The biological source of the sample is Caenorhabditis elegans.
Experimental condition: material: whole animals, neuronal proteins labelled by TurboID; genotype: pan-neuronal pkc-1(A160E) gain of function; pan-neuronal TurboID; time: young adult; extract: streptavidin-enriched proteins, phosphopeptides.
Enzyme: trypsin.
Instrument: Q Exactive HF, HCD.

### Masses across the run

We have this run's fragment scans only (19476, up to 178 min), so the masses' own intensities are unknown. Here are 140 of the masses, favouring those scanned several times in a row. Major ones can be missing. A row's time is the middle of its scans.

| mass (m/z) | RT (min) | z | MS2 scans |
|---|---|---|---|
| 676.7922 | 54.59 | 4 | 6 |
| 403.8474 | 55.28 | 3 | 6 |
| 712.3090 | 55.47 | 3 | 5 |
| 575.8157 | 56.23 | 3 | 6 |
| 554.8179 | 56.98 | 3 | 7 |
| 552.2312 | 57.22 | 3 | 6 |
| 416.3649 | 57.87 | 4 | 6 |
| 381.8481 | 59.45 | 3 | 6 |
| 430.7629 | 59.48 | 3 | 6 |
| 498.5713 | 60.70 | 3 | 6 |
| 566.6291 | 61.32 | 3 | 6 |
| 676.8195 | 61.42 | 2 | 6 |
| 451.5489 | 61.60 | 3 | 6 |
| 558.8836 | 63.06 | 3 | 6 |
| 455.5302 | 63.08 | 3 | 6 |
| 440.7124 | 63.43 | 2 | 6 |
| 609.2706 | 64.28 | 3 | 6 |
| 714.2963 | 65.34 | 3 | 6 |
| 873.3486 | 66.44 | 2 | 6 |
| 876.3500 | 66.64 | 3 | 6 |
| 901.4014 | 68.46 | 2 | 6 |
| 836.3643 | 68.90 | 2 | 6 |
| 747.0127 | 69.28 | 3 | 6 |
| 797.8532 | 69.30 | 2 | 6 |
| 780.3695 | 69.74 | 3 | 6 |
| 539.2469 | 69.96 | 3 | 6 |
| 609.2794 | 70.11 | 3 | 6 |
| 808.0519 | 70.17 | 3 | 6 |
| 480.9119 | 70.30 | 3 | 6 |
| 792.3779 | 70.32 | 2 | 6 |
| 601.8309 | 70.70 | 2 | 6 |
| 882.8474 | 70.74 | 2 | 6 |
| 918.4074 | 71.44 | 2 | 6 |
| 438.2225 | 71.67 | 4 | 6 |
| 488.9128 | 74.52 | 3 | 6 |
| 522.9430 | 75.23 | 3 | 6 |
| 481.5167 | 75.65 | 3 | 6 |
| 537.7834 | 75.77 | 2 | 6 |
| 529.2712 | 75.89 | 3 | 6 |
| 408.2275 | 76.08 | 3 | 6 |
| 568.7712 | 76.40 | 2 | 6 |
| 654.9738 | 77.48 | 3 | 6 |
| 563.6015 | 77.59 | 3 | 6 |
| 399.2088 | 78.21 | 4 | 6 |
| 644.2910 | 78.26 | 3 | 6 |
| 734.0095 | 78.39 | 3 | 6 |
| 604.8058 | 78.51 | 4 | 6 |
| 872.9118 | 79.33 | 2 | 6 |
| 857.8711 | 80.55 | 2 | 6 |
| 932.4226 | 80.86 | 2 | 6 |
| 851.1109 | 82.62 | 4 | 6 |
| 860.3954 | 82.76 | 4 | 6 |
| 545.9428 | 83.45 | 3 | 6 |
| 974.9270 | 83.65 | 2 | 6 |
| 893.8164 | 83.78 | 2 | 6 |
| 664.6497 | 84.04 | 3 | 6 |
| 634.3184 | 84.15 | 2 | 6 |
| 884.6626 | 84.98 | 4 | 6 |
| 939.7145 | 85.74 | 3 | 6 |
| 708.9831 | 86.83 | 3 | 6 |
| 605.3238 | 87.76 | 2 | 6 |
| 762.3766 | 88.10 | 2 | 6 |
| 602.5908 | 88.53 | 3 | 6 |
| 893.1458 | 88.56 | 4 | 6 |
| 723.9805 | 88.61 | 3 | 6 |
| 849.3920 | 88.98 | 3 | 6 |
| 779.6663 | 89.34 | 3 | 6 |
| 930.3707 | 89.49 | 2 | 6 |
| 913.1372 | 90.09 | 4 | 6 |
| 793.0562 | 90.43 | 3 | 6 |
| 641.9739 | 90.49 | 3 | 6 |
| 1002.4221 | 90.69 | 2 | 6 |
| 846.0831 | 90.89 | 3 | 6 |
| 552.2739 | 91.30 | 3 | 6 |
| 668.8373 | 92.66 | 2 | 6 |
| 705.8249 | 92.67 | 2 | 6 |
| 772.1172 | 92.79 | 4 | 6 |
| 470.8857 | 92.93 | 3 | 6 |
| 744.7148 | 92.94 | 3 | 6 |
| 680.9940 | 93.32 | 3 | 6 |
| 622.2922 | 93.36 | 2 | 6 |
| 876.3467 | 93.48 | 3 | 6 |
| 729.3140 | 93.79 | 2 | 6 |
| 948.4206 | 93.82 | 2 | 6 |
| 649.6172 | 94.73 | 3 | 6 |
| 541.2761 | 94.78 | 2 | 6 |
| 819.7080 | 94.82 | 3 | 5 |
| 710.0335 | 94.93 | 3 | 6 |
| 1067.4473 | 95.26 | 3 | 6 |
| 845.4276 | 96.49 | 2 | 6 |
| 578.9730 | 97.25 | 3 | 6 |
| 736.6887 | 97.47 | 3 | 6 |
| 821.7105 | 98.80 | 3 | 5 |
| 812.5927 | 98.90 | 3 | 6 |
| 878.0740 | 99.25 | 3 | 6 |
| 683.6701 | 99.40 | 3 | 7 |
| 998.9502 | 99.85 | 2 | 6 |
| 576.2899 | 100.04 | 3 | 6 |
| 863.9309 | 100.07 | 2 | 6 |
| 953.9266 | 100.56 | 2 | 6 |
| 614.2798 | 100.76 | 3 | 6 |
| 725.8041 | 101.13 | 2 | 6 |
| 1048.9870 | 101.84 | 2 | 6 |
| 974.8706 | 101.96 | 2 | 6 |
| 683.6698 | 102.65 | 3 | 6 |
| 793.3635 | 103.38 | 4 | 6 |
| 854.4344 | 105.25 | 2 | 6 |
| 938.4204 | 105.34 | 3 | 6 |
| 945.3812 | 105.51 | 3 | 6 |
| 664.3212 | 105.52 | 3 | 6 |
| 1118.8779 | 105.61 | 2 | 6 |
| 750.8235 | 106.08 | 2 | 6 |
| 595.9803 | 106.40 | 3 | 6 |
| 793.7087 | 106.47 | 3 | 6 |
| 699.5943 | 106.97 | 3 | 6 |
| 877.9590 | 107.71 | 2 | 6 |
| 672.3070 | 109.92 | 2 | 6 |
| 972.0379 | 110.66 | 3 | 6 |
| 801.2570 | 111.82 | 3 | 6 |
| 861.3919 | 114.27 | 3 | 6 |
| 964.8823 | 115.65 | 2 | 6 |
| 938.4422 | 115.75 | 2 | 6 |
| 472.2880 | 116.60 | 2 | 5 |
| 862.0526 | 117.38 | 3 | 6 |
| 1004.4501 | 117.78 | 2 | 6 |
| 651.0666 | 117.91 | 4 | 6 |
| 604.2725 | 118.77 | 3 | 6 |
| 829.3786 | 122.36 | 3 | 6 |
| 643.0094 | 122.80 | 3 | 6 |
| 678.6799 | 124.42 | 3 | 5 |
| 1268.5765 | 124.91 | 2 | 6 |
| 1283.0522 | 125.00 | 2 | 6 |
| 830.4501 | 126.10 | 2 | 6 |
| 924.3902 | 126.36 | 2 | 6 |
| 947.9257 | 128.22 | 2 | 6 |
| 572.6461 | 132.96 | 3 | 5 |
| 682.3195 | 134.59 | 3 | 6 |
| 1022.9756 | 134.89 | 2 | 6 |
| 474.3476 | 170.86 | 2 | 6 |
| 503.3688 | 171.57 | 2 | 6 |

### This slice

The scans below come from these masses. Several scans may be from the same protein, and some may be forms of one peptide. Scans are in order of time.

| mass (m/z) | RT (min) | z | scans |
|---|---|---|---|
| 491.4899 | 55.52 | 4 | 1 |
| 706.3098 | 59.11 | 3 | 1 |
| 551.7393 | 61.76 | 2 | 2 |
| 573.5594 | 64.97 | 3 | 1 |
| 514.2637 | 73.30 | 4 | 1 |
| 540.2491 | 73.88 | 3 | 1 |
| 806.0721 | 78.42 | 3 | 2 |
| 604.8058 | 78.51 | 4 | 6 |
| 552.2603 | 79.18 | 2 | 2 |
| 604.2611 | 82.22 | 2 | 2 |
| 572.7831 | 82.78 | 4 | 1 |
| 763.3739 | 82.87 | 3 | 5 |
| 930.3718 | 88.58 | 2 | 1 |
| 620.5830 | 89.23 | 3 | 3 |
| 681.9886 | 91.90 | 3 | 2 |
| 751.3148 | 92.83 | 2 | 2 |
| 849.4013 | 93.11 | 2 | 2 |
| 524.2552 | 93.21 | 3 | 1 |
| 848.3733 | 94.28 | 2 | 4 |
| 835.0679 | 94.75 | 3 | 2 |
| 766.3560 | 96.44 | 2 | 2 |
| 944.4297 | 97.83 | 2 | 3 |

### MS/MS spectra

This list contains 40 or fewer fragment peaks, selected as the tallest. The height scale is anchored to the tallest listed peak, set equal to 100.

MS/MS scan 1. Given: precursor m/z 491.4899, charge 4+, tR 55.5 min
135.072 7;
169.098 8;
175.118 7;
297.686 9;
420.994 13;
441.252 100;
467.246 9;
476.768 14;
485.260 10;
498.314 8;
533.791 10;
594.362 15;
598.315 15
Ion assignments: y1 at 175.118, y8^2 at 441.252, y9^2 at 476.768, y10^2 at 533.791, y11^2 at 598.315, b2-NH3 at 169.098
Top hit: KGS(+79.97)KATDENAPATRPPSR (low) or KGSKAT(+79.97)DENAPATRPPSR (very low)
These differ only in where the modification sits.
Protein: Cilia- and flagella-associated protein 36 (cfap-36, Q95Y36)

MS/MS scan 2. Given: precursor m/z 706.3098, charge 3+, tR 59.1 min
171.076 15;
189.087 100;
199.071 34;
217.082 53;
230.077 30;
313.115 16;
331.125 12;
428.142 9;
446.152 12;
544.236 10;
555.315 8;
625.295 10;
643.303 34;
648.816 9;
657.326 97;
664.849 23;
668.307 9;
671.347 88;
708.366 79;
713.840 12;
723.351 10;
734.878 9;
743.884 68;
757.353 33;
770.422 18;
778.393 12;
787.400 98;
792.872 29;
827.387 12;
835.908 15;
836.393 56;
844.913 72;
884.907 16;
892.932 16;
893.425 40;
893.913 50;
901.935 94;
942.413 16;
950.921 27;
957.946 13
Ion assignments: y12^2 at 713.840, y13^2 at 757.353, y14^2 at 792.872, y15^2 at 836.393, y16^2 at 893.913, y17^2 at 950.921, b2 at 217.082, b3 at 331.125, b4 at 446.152, y5-H3PO4 at 555.315, y12-H3PO4^2 at 664.849, y13-H3PO4^2 at 708.366, y14-H3PO4^2 at 743.884, y15-H3PO4^2 at 787.400, y15-H2O^2 at 827.387, y16-H3PO4^2 at 844.913, y16-H2O^2 at 884.907, y17-H3PO4^2 at 901.935, y17-NH3^2 at 942.413, b2-H2O at 199.071, b3-H2O at 313.115, b4-H2O at 428.142, a2 at 189.087, ND internal at 230.077
Top hit: DTNDSASSSTEGRRPS(+79.97)IEK (low) or DTNDSASS(+79.97)STEGRRPSIEK (very low) or DTNDSASSS(+79.97)TEGRRPSIEK (very low) or DTNDSASSST(+79.97)EGRRPSIEK (very low)
These differ only in where the modification sits.
Protein: Inositol hexakisphosphate and diphosphoinositol-pentakisphosphate kinase (F46F11.1, P91309)

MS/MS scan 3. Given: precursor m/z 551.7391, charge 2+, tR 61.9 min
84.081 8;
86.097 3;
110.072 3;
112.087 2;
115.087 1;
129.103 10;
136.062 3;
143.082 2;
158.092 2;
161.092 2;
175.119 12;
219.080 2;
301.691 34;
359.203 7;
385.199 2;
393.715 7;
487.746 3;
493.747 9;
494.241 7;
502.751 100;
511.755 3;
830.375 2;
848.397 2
Ion assignments: no assignments
Top hit: unassigned

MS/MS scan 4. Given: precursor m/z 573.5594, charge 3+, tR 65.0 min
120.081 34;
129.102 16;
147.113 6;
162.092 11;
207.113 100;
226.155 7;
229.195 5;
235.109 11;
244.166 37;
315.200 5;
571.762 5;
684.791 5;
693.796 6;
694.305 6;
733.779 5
Ion assignments: y1 at 147.113, y2 at 244.166, y3 at 315.200, b2 at 235.109, y1-H2O at 129.102, y2-H2O at 226.155, y10-H3PO4^2 at 571.762, y12-H3PO4^2 at 693.796, y12-H2O^2 at 733.779, a2 at 207.113, F immonium at 120.081
Top hit: SFEDDS(+79.97)PC(+57.02)KEEAPK (high)
Protein: Degenerin del-1 (del-1, Q19038)

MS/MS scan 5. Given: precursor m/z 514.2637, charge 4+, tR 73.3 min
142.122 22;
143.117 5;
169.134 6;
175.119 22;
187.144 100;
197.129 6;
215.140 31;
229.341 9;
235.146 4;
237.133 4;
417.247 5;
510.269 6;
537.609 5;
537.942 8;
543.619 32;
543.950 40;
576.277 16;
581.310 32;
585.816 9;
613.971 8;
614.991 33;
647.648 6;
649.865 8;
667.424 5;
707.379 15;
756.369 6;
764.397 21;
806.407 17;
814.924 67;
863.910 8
Ion assignments: no assignments
Top hit: unassigned

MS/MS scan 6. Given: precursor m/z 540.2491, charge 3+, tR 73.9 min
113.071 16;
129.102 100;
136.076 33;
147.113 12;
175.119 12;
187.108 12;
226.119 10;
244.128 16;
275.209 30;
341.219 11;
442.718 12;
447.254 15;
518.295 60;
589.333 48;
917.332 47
Ion assignments: y1 at 147.113, y2 at 275.209, y4 at 447.254, y5 at 518.295, y6 at 589.333, b2 at 244.128, b7 at 917.332, y1-H2O at 129.102, y3-NH3^2 at 187.108, b2-H2O at 226.119, Y immonium at 136.076
Top hit: KDS(+79.97)VYEDLAAGDKK (low) or KDSVY(+79.97)EDLAAGDKK (low)
These differ only in where the modification sits.
Protein: Variable outer membrane protein (CELE_F10C1.3, Q19288)

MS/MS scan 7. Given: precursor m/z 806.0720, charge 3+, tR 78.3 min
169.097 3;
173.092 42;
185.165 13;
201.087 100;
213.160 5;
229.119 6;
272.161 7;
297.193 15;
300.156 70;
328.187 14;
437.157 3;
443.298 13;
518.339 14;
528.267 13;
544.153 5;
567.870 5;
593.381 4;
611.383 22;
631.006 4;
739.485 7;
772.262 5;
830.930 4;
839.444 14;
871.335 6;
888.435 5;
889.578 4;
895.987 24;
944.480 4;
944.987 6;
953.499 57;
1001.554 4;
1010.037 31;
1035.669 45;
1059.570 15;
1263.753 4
Ion assignments: y4 at 443.298, y6 at 611.383, y7 at 739.485, y10 at 1035.669, y10^2 at 518.339, y11^2 at 567.870, y16^2 at 888.435, y17^2 at 944.987, b2 at 201.087, b3 at 300.156, b5 at 528.267, y16-H3PO4^2 at 839.444, y17-H3PO4^2 at 895.987, y18-H3PO4^2 at 953.499, y19-H3PO4^2 at 1010.037, y20-H3PO4^2 at 1059.570, a2 at 173.092, a3 at 272.161, PA internal at 169.097, VI-CO internal at 185.165, VI internal at 213.160, EV internal at 229.119, PAK internal at 297.193, VID internal at 328.187, PAKKPA internal at 593.381
Top hit: AEVIDLS(+79.97)DDDEVPAKKPAPAKK (very high)
Protein: DNA topoisomerase 2 top-2 (top-2, Q23670)

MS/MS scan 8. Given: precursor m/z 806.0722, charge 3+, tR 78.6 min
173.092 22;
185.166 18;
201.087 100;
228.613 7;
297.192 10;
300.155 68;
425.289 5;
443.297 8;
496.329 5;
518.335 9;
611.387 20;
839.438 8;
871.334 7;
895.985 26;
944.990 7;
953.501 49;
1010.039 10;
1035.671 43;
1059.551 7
The same precursor as scan 7 and at about the same time. Recurring here: scan 7's b2, b3, y4, y6, y10 and y10^2.
Ion assignments: y4 at 443.297, y6 at 611.387, y10 at 1035.671, y10^2 at 518.335, b2 at 201.087, b3 at 300.155, y4-H2O at 425.289, y16-H3PO4^2 at 839.438, y17-H3PO4^2 at 895.985, y18-H3PO4^2 at 953.501, y19-H3PO4^2 at 1010.039, a2 at 173.092, PAK internal at 297.192
Top hit: AEVIDLS(+79.97)DDDEVPAKKPAPAKK (high)
Protein: DNA topoisomerase 2 top-2 (top-2, Q23670)

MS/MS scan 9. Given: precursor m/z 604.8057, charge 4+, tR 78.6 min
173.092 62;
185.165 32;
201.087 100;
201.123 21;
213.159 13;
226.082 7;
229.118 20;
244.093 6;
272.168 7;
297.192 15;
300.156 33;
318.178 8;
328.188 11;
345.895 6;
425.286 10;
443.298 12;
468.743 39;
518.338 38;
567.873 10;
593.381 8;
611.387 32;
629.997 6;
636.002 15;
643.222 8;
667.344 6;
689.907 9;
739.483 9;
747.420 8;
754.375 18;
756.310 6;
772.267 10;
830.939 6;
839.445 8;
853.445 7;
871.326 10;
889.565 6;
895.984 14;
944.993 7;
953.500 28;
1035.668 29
The same neutral mass as scan 7, at another charge and at about the same time. Recurring here: that scan's b2, b3, y4, y6, y7, y10, y10^2 and y11^2.
Ion assignments: y4 at 443.298, y6 at 611.387, y7 at 739.483, y10 at 1035.668, y10^2 at 518.338, y10^3 at 345.895, y11^2 at 567.873, y13^2 at 689.907, y14^2 at 747.420, b2 at 201.087, b3 at 300.156, y4-H2O at 425.286, y16-H3PO4^2 at 839.445, y17-H3PO4^2 at 895.984, y18-H3PO4^2 at 953.500, a2 at 173.092, VI-CO internal at 185.165, EV-CO internal at 201.123, VI internal at 213.159, EV internal at 229.118, PAK internal at 297.192, VID internal at 328.188, PAKKPA internal at 593.381
Top hit: AEVIDLS(+79.97)DDDEVPAKKPAPAKK (very high)
Protein: DNA topoisomerase 2 top-2 (top-2, Q23670)

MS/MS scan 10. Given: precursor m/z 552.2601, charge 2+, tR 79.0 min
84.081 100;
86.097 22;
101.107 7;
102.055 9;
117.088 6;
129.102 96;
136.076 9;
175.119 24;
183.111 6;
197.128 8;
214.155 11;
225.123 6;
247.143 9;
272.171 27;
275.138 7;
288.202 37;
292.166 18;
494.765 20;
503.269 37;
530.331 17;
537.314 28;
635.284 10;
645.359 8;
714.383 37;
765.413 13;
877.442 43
Ion assignments: y1 at 175.119, y2 at 288.202, y4 at 530.331, y5 at 645.359, b2 at 292.166, y6-H3PO4 at 714.383, y7-H3PO4 at 877.442, b2-NH3 at 275.138, a1 at 101.107, parent-H3PO4^2 at 503.269, K-NH3 immonium at 84.081, L/I immonium at 86.097, E immonium at 102.055, Y immonium at 136.076
Top hit: KYS(+79.97)DLEIR (very high)
Protein: G-protein coupled receptors family 1 profile domain-containing protein (CELE_R13H7.2, A0A486WXM4)

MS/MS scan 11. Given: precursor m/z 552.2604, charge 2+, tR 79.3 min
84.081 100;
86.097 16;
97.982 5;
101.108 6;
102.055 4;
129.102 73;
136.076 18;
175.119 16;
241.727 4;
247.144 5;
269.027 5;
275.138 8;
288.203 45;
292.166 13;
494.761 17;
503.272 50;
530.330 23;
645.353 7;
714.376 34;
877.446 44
The same precursor as scan 10 and at about the same time. Recurring here: that scan's b2, y1, y2, y4 and y5.
Ion assignments: y1 at 175.119, y2 at 288.203, y4 at 530.330, y5 at 645.353, b2 at 292.166, y6-H3PO4 at 714.376, y7-H3PO4 at 877.446, b2-NH3 at 275.138, a1 at 101.108, parent-H3PO4^2 at 503.272, K-NH3 immonium at 84.081, L/I immonium at 86.097, E immonium at 102.055, Y immonium at 136.076
Top hit: KYS(+79.97)DLEIR (very high)
Protein: G-protein coupled receptors family 1 profile domain-containing protein (CELE_R13H7.2, A0A486WXM4)

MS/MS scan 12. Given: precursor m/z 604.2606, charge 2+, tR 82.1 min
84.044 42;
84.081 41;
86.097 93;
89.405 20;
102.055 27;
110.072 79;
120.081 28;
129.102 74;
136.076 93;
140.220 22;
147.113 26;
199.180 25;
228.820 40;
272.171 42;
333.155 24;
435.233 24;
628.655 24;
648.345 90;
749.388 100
Ion assignments: y2 at 272.171, y3 at 435.233, y6 at 648.345, y7 at 749.388, F immonium at 120.081, Y immonium at 136.076
Top hit: SGS(+79.97)FTGGVYPR (low) or S(+79.97)GSFTGGVYPR (very low)
These differ only in where the modification sits.
Protein: Transient receptor potential channel (gon-2, Q93971)

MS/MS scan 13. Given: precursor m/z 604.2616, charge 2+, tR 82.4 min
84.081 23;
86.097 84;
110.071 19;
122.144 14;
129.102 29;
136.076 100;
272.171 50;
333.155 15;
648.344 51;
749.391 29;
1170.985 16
Ion assignments: y2 at 272.171, y6 at 648.344, y7 at 749.391, Y immonium at 136.076
Top hit: SGS(+79.97)FTGGVYPR (low) or S(+79.97)GSFTGGVYPR (very low)
These differ only in where the modification sits.
Protein: Transient receptor potential channel (gon-2, Q93971)

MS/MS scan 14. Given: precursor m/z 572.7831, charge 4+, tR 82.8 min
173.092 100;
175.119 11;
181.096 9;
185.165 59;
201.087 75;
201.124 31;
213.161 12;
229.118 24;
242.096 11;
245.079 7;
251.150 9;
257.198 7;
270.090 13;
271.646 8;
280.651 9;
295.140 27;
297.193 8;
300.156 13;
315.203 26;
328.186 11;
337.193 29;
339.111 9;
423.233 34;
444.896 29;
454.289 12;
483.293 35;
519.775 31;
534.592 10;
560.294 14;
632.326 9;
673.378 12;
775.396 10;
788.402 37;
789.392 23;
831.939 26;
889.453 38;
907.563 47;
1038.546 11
Against scan 9, this peptide measures about 128.09 Da lighter. Recurring here: scan 9's b2 and b3. Shifted by that mass, divided by the ion's charge: scan 9's y4 to 315.203 (y3 here), y6 to 483.293 (y5 here), y10 to 907.563 (y9 here), y10^2 to 454.289 (y9^2 here).
Ion assignments: y3 at 315.203, y5 at 483.293, y9 at 907.563, y9^2 at 454.289, b2 at 201.087, b3 at 300.156, y2-NH3 at 201.124, y3-H2O at 297.193, y15-H3PO4^2 at 775.396, y16-H3PO4^2 at 831.939, y17-H3PO4^2 at 889.453, a2 at 173.092, VI-CO internal at 185.165, VI internal at 213.161, EV internal at 229.118, DE internal at 245.079, KK internal at 257.198, VID internal at 328.186
Top hit: AEVIDLS(+79.97)DDDEVPAKKPAPAK (high)
Protein: DNA topoisomerase 2 top-2 (top-2, Q23670)

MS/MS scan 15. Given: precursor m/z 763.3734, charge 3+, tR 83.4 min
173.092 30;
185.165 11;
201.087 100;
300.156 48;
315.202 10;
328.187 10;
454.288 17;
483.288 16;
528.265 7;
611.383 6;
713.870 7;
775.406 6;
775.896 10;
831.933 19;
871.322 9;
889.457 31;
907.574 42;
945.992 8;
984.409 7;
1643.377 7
Same neutral mass as scan 14, at another charge. Recurring here: that scan's b2, b3, y3, y5, y9 and y9^2.
Ion assignments: y3 at 315.202, y5 at 483.288, y6 at 611.383, y9 at 907.574, y9^2 at 454.288, b2 at 201.087, b3 at 300.156, b5 at 528.265, y15-H3PO4^2 at 775.406, y16-H3PO4^2 at 831.933, y17-H3PO4^2 at 889.457, y18-H3PO4^2 at 945.992, a2 at 173.092, VID internal at 328.187
Top hit: AEVIDLS(+79.97)DDDEVPAKKPAPAK (high)
Protein: DNA topoisomerase 2 top-2 (top-2, Q23670)

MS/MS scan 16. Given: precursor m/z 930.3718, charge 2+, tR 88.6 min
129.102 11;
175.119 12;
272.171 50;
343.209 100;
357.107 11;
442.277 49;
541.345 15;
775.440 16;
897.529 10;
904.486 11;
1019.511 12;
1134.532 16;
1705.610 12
Ion assignments: y1 at 175.119, y2 at 272.171, y3 at 343.209, y4 at 442.277, y5 at 541.345, y7 at 775.440, y8 at 904.486, y9 at 1019.511, y10 at 1134.532
Top hit: AAGS(+79.97)DDEDDESFVVAPR (very high)
Protein: DNA topoisomerase 2 top-2 (top-2, Q23670)

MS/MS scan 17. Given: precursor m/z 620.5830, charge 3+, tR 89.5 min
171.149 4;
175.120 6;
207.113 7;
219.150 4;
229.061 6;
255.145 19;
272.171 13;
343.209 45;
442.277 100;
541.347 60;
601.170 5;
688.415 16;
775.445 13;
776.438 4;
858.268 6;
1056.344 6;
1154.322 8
Same neutral mass as scan 16, in a different charge state. Recurring here: scan 16's y1, y2, y3, y4, y5 and y7.
Ion assignments: y1 at 175.120, y2 at 272.171, y3 at 343.209, y4 at 442.277, y5 at 541.347, y6 at 688.415, y7 at 775.445, y2-NH3 at 255.145, b9-H3PO4 at 858.268, b11-H2O at 1154.322
Top hit: AAGS(+79.97)DDEDDESFVVAPR (very high)
Protein: DNA topoisomerase 2 top-2 (top-2, Q23670)

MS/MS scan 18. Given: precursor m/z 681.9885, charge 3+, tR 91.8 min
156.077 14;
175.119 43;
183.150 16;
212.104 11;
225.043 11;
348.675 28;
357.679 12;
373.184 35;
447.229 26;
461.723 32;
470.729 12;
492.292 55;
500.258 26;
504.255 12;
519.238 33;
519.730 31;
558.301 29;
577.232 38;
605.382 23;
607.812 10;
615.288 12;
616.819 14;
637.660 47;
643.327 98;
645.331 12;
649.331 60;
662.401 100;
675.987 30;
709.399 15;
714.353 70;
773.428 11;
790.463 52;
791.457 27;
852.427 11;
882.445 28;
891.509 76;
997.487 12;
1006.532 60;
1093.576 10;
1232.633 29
Ion assignments: y1 at 175.119, y4 at 492.292, y5 at 605.382, y6 at 662.401, y7 at 790.463, y8 at 891.509, y9 at 1006.532, y11 at 1232.633, y11^2 at 616.819, b3 at 373.184, b5 at 558.301, b6 at 645.331, b10^2 at 577.232, y7-NH3 at 773.428, y11-H2O^2 at 607.812, b7-H3PO4 at 714.353, b7-H3PO4^2 at 357.679, b9-H3PO4^2 at 470.729, parent-H3PO4^3 at 649.331, parent-H2O^3 at 675.987
Top hit: RTDGKSS(+79.97)PEDTQGLGFLR (high)
Protein: Inositol hexakisphosphate and diphosphoinositol-pentakisphosphate kinase (F46F11.1, P91309)

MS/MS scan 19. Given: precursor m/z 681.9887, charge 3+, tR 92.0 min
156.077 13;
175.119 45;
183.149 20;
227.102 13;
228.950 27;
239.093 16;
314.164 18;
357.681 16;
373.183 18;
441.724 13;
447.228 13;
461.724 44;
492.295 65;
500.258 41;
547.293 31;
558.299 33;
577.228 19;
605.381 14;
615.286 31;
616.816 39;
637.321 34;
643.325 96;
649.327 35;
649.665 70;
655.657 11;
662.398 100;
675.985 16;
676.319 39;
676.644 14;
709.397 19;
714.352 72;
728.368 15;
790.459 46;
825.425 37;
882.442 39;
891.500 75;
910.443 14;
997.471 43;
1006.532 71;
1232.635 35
The same precursor as scan 18 and at about the same time. A modification may sit on another residue here, which would move the fragments between the two sites. Recurring here: scan 18's y4, y5, y6, y7, y8, y9, y11 and y11^2.
Ion assignments: y1 at 175.119, y4 at 492.295, y5 at 605.381, y6 at 662.398, y7 at 790.459, y8 at 891.500, y9 at 1006.532, y11 at 1232.635, y11^2 at 616.816, b3 at 373.183, b5 at 558.299, b10^2 at 577.228, b6-H3PO4^2 at 314.164, b7-H3PO4 at 714.352, b7-H3PO4^2 at 357.681, parent-H3PO4^3 at 649.327, parent-H2O^3 at 675.985, parent-NH3^3 at 676.319, PE internal at 227.102, parent-H3PO4^3 M+1 at 649.665
Top hit: RTDGKS(+79.97)SPEDTQGLGFLR (moderate) or RTDGKSS(+79.97)PEDTQGLGFLR (very low)
These differ only in where the modification sits.
Protein: Inositol hexakisphosphate and diphosphoinositol-pentakisphosphate kinase (F46F11.1, P91309)

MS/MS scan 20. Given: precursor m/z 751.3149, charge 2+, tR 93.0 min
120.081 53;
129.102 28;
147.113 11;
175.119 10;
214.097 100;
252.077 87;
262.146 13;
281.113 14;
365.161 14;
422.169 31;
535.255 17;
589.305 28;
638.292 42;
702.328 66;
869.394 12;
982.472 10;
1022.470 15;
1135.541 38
Ion assignments: no assignments
Top hit: no confident match

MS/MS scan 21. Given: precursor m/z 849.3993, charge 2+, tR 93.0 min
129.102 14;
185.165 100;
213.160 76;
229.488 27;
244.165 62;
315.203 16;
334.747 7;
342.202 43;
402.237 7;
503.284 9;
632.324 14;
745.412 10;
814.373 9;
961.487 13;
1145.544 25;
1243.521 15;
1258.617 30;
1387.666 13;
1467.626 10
Ion assignments: y2 at 244.165, y3 at 315.203, y4 at 402.237, y5 at 503.284, y6 at 632.324, y7 at 745.412, y9 at 961.487, y11 at 1243.521, b2 at 213.160, b3 at 342.202, y1-H2O at 129.102, y11-H3PO4 at 1145.544, y12-H3PO4 at 1258.617, y13-H3PO4 at 1387.666, y13-H2O at 1467.626, a2 at 185.165
Top hit: IVEIS(+79.97)DSEIETSAPK (high) or IVEISDS(+79.97)EIETSAPK (very low)
These differ only in where the modification sits.
Protein: MI domain-containing protein (CELE_Y52B11A.10, Q9U255)

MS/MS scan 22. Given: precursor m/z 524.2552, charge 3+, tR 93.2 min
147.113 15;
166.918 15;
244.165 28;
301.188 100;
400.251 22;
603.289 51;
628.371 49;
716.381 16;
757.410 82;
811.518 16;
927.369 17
Ion assignments: y1 at 147.113, y2 at 244.165, y3 at 301.188, y4 at 400.251, y6 at 628.371, y7 at 757.410, b6-H3PO4 at 603.289, b7-H3PO4 at 716.381
Top hit: KYS(+79.97)NAGLEDIVGPK (very high)
Protein: Cilia- and flagella-associated protein 36 (cfap-36, Q95Y36)

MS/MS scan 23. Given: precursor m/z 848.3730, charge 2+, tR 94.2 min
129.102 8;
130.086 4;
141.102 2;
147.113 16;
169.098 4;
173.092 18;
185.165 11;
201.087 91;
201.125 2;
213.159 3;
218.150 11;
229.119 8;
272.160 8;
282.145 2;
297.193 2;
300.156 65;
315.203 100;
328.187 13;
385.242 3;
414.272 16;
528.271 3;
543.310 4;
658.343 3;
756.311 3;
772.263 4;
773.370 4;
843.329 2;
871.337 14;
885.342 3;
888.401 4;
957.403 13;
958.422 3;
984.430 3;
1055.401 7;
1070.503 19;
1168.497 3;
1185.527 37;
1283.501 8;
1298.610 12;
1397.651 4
Compared with scan 15, the neutral mass is about 592.37 Da lighter. Recurring here: that scan's b2, b3, b5 and y3.
Ion assignments: y1 at 147.113, y2 at 218.150, y3 at 315.203, y4 at 414.272, y5 at 543.310, y6 at 658.343, y7 at 773.370, y8 at 888.401, y9 at 1055.401, y11 at 1283.501, b2 at 201.087, b3 at 300.156, b5 at 528.271, y1-H2O at 129.102, y1-NH3 at 130.086, y2-NH3 at 201.125, y3-H2O at 297.193, y10-H3PO4 at 1070.503, y11-H3PO4 at 1185.527, y12-H3PO4 at 1298.610, b3-H2O at 282.145, a2 at 173.092, a3 at 272.160, PA-CO internal at 141.102, PA internal at 169.098, VI-CO internal at 185.165, VI internal at 213.159, EV internal at 229.119, VID internal at 328.187
Top hit: AEVIDLS(+79.97)DDDEVPAK (very high)
Protein: DNA topoisomerase 2 top-2 (top-2, Q23670)

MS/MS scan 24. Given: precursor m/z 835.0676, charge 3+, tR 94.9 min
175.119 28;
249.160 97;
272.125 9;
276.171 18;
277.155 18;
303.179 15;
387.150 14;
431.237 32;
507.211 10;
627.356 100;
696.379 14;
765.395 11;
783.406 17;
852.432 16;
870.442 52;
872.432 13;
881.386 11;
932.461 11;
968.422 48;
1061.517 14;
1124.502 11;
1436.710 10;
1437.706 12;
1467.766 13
Ion assignments: y1 at 175.119, y2 at 303.179, y3 at 431.237, y5 at 627.356, y7 at 881.386, y8 at 968.422, y10 at 1124.502, b2 at 277.155, b4 at 507.211, b14 at 1436.710, y6-H3PO4 at 696.379, y7-H3PO4 at 783.406, y8-H3PO4 at 870.442, y15-H3PO4 at 1467.766, a2 at 249.160, DGV internal at 272.125, FK internal at 276.171, DDGV internal at 387.150, b14 M+1 at 1437.706
Top hit: YLDDGVFKPTAATGVSSS(+79.97)PVQQR (very high)
Protein: B box-type domain-containing protein (CELE_F25F8.1, P91272)

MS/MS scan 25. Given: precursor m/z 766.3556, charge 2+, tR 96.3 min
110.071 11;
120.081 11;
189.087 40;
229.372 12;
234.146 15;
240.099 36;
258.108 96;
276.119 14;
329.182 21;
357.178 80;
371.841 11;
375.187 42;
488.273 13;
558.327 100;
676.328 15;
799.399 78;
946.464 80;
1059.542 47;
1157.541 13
Ion assignments: y2 at 234.146, y5 at 558.327, b2 at 189.087, b3 at 276.119, b4 at 375.187, b5 at 488.273, y8-H3PO4 at 799.399, y9-H3PO4 at 946.464, y10-H3PO4 at 1059.542, b3-H2O at 258.108, b4-H2O at 357.178, F immonium at 120.081
Top hit: TSSVIFGS(+79.97)DPNLSK (very high)
Protein: Transient receptor potential channel (gon-2, Q93971)

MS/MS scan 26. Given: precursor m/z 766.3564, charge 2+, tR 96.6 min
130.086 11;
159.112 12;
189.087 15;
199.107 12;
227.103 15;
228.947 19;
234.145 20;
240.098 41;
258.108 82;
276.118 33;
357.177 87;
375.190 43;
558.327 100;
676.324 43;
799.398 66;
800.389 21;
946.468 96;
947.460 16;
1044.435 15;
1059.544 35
Same precursor as scan 25 and at about the same time. Recurring here: that scan's b2, b3, b4, y2 and y5.
Ion assignments: y2 at 234.145, y5 at 558.327, y9 at 1044.435, b2 at 189.087, b3 at 276.118, b4 at 375.190, y1-NH3 at 130.086, y8-H3PO4 at 799.398, y9-H3PO4 at 946.468, y10-H3PO4 at 1059.544, b3-H2O at 258.108, b4-H2O at 357.177
Top hit: TSSVIFGS(+79.97)DPNLSK (very high)
Protein: Transient receptor potential channel (gon-2, Q93971)

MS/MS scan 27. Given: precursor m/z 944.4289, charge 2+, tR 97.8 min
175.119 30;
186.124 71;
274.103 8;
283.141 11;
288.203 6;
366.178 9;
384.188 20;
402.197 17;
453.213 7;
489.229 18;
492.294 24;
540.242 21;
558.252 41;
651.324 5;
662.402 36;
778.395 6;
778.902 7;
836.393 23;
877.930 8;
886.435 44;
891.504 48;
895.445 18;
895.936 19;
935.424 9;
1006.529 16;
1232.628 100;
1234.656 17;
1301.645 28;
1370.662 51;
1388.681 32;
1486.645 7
Relative to scan 18, this peptide measures about 156.10 Da lighter. Recurring here: that scan's y1, y4, y6, y8, y9 and y11. Moved by the same mass: that scan's b5 to 402.197 (b4 here), b6 to 489.229 (b5 here).
Ion assignments: y1 at 175.119, y2 at 288.203, y4 at 492.294, y6 at 662.402, y8 at 891.504, y9 at 1006.529, y11 at 1232.628, y13 at 1486.645, y15^2 at 836.393, b3 at 274.103, b4 at 402.197, b5 at 489.229, y12-H3PO4 at 1301.645, y12-H3PO4^2 at 651.324, y13-H3PO4 at 1388.681, b4-H2O at 384.188, b6-H3PO4 at 558.252, parent-H3PO4^2 at 895.445, parent-H2O^2 at 935.424, GK internal at 186.124
Top hit: TDGKSS(+79.97)PEDTQGLGFLR (very high)
Protein: Inositol hexakisphosphate and diphosphoinositol-pentakisphosphate kinase (F46F11.1, P91309)

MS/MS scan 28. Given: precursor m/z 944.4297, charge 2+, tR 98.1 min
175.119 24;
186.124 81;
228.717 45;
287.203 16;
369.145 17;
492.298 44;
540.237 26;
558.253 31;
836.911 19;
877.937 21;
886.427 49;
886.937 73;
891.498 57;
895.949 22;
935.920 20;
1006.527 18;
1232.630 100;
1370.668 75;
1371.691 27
The same precursor as scan 27 and at about the same time. Shared peaks include scan 27's y1, y4, y8, y9 and y11.
Ion assignments: y1 at 175.119, y4 at 492.298, y8 at 891.498, y9 at 1006.527, y11 at 1232.630, b6-H3PO4 at 558.253, parent-NH3^2 at 935.920
Top hit: TDGKSS(+79.97)PEDTQGLGFLR (moderate) or TDGKS(+79.97)SPEDTQGLGFLR (very low)
These differ only in where the modification sits.
Protein: Inositol hexakisphosphate and diphosphoinositol-pentakisphosphate kinase (F46F11.1, P91309)

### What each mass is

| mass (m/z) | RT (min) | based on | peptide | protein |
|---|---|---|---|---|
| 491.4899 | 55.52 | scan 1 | KGS(+79.97)KATDENAPATRPPSR (site uncertain) | cfap-36 |
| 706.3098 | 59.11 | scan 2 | DTNDSASSSTEGRRPS(+79.97)IEK (site uncertain) | F46F11.1 |
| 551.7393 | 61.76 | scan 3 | unassigned | - |
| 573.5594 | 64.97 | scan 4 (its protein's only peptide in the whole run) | SFEDDS(+79.97)PC(+57.02)KEEAPK | del-1 (rests on one peptide) |
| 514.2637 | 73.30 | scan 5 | unassigned | - |
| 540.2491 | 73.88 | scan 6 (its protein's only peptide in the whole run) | KDS(+79.97)VYEDLAAGDKK (site uncertain) | Variable outer membrane protein (Q19288) (rests on one peptide) |
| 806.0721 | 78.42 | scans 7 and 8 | AEVIDLS(+79.97)DDDEVPAKKPAPAKK | top-2 |
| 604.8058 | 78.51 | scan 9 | AEVIDLS(+79.97)DDDEVPAKKPAPAKK | top-2 |
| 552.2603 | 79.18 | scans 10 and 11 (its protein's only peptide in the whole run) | KYS(+79.97)DLEIR | G-protein coupled receptors family 1 profile domain-containing protein (A0A486WXM4) (rests on one peptide) |
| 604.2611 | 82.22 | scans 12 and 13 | SGS(+79.97)FTGGVYPR (site uncertain) | gon-2 |
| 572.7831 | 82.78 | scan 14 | AEVIDLS(+79.97)DDDEVPAKKPAPAK | top-2 |
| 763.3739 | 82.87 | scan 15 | AEVIDLS(+79.97)DDDEVPAKKPAPAK | top-2 |
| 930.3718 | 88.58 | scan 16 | AAGS(+79.97)DDEDDESFVVAPR | top-2 |
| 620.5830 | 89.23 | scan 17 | AAGS(+79.97)DDEDDESFVVAPR | top-2 |
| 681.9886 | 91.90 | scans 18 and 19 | RTDGKSS(+79.97)PEDTQGLGFLR | F46F11.1 |
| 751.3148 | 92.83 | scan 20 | unassigned | - |
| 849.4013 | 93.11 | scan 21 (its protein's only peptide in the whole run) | IVEIS(+79.97)DSEIETSAPK (site uncertain) | MI domain-containing protein (Q9U255) (rests on one peptide) |
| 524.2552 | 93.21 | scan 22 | KYS(+79.97)NAGLEDIVGPK | cfap-36 |
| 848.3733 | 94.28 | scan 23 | AEVIDLS(+79.97)DDDEVPAK | top-2 |
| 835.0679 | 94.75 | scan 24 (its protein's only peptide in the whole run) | YLDDGVFKPTAATGVSSS(+79.97)PVQQR | B box-type domain-containing protein (P91272) (rests on one peptide) |
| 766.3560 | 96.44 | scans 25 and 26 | TSSVIFGS(+79.97)DPNLSK | gon-2 |
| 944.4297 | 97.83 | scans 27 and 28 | TDGKSS(+79.97)PEDTQGLGFLR | F46F11.1 |

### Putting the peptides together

- Scans 1 and 22: 2 peptides of Cilia- and flagella-associated protein 36 (cfap-36, Q95Y36). These scans cover residues 455-468 and 484-501 of its 685 residues.
- Scans 2, 18, 19, 27 and 28: 3 peptides of Inositol hexakisphosphate and diphosphoinositol-pentakisphosphate kinase (F46F11.1, P91309). These scans cover residues 543-560 and 954-972 of its 1323 residues.
- Scans 7, 8, 9, 14, 15, 16, 17 and 23: 4 peptides of DNA topoisomerase 2 top-2 (top-2, Q23670). These scans cover residues 1383-1404 and 1467-1483 of its 1520 residues.
- Scans 12, 13, 25 and 26: 2 peptides of Transient receptor potential channel (gon-2, Q93971). These scans cover residues 139-149 and 1256-1269 of its 2032 residues.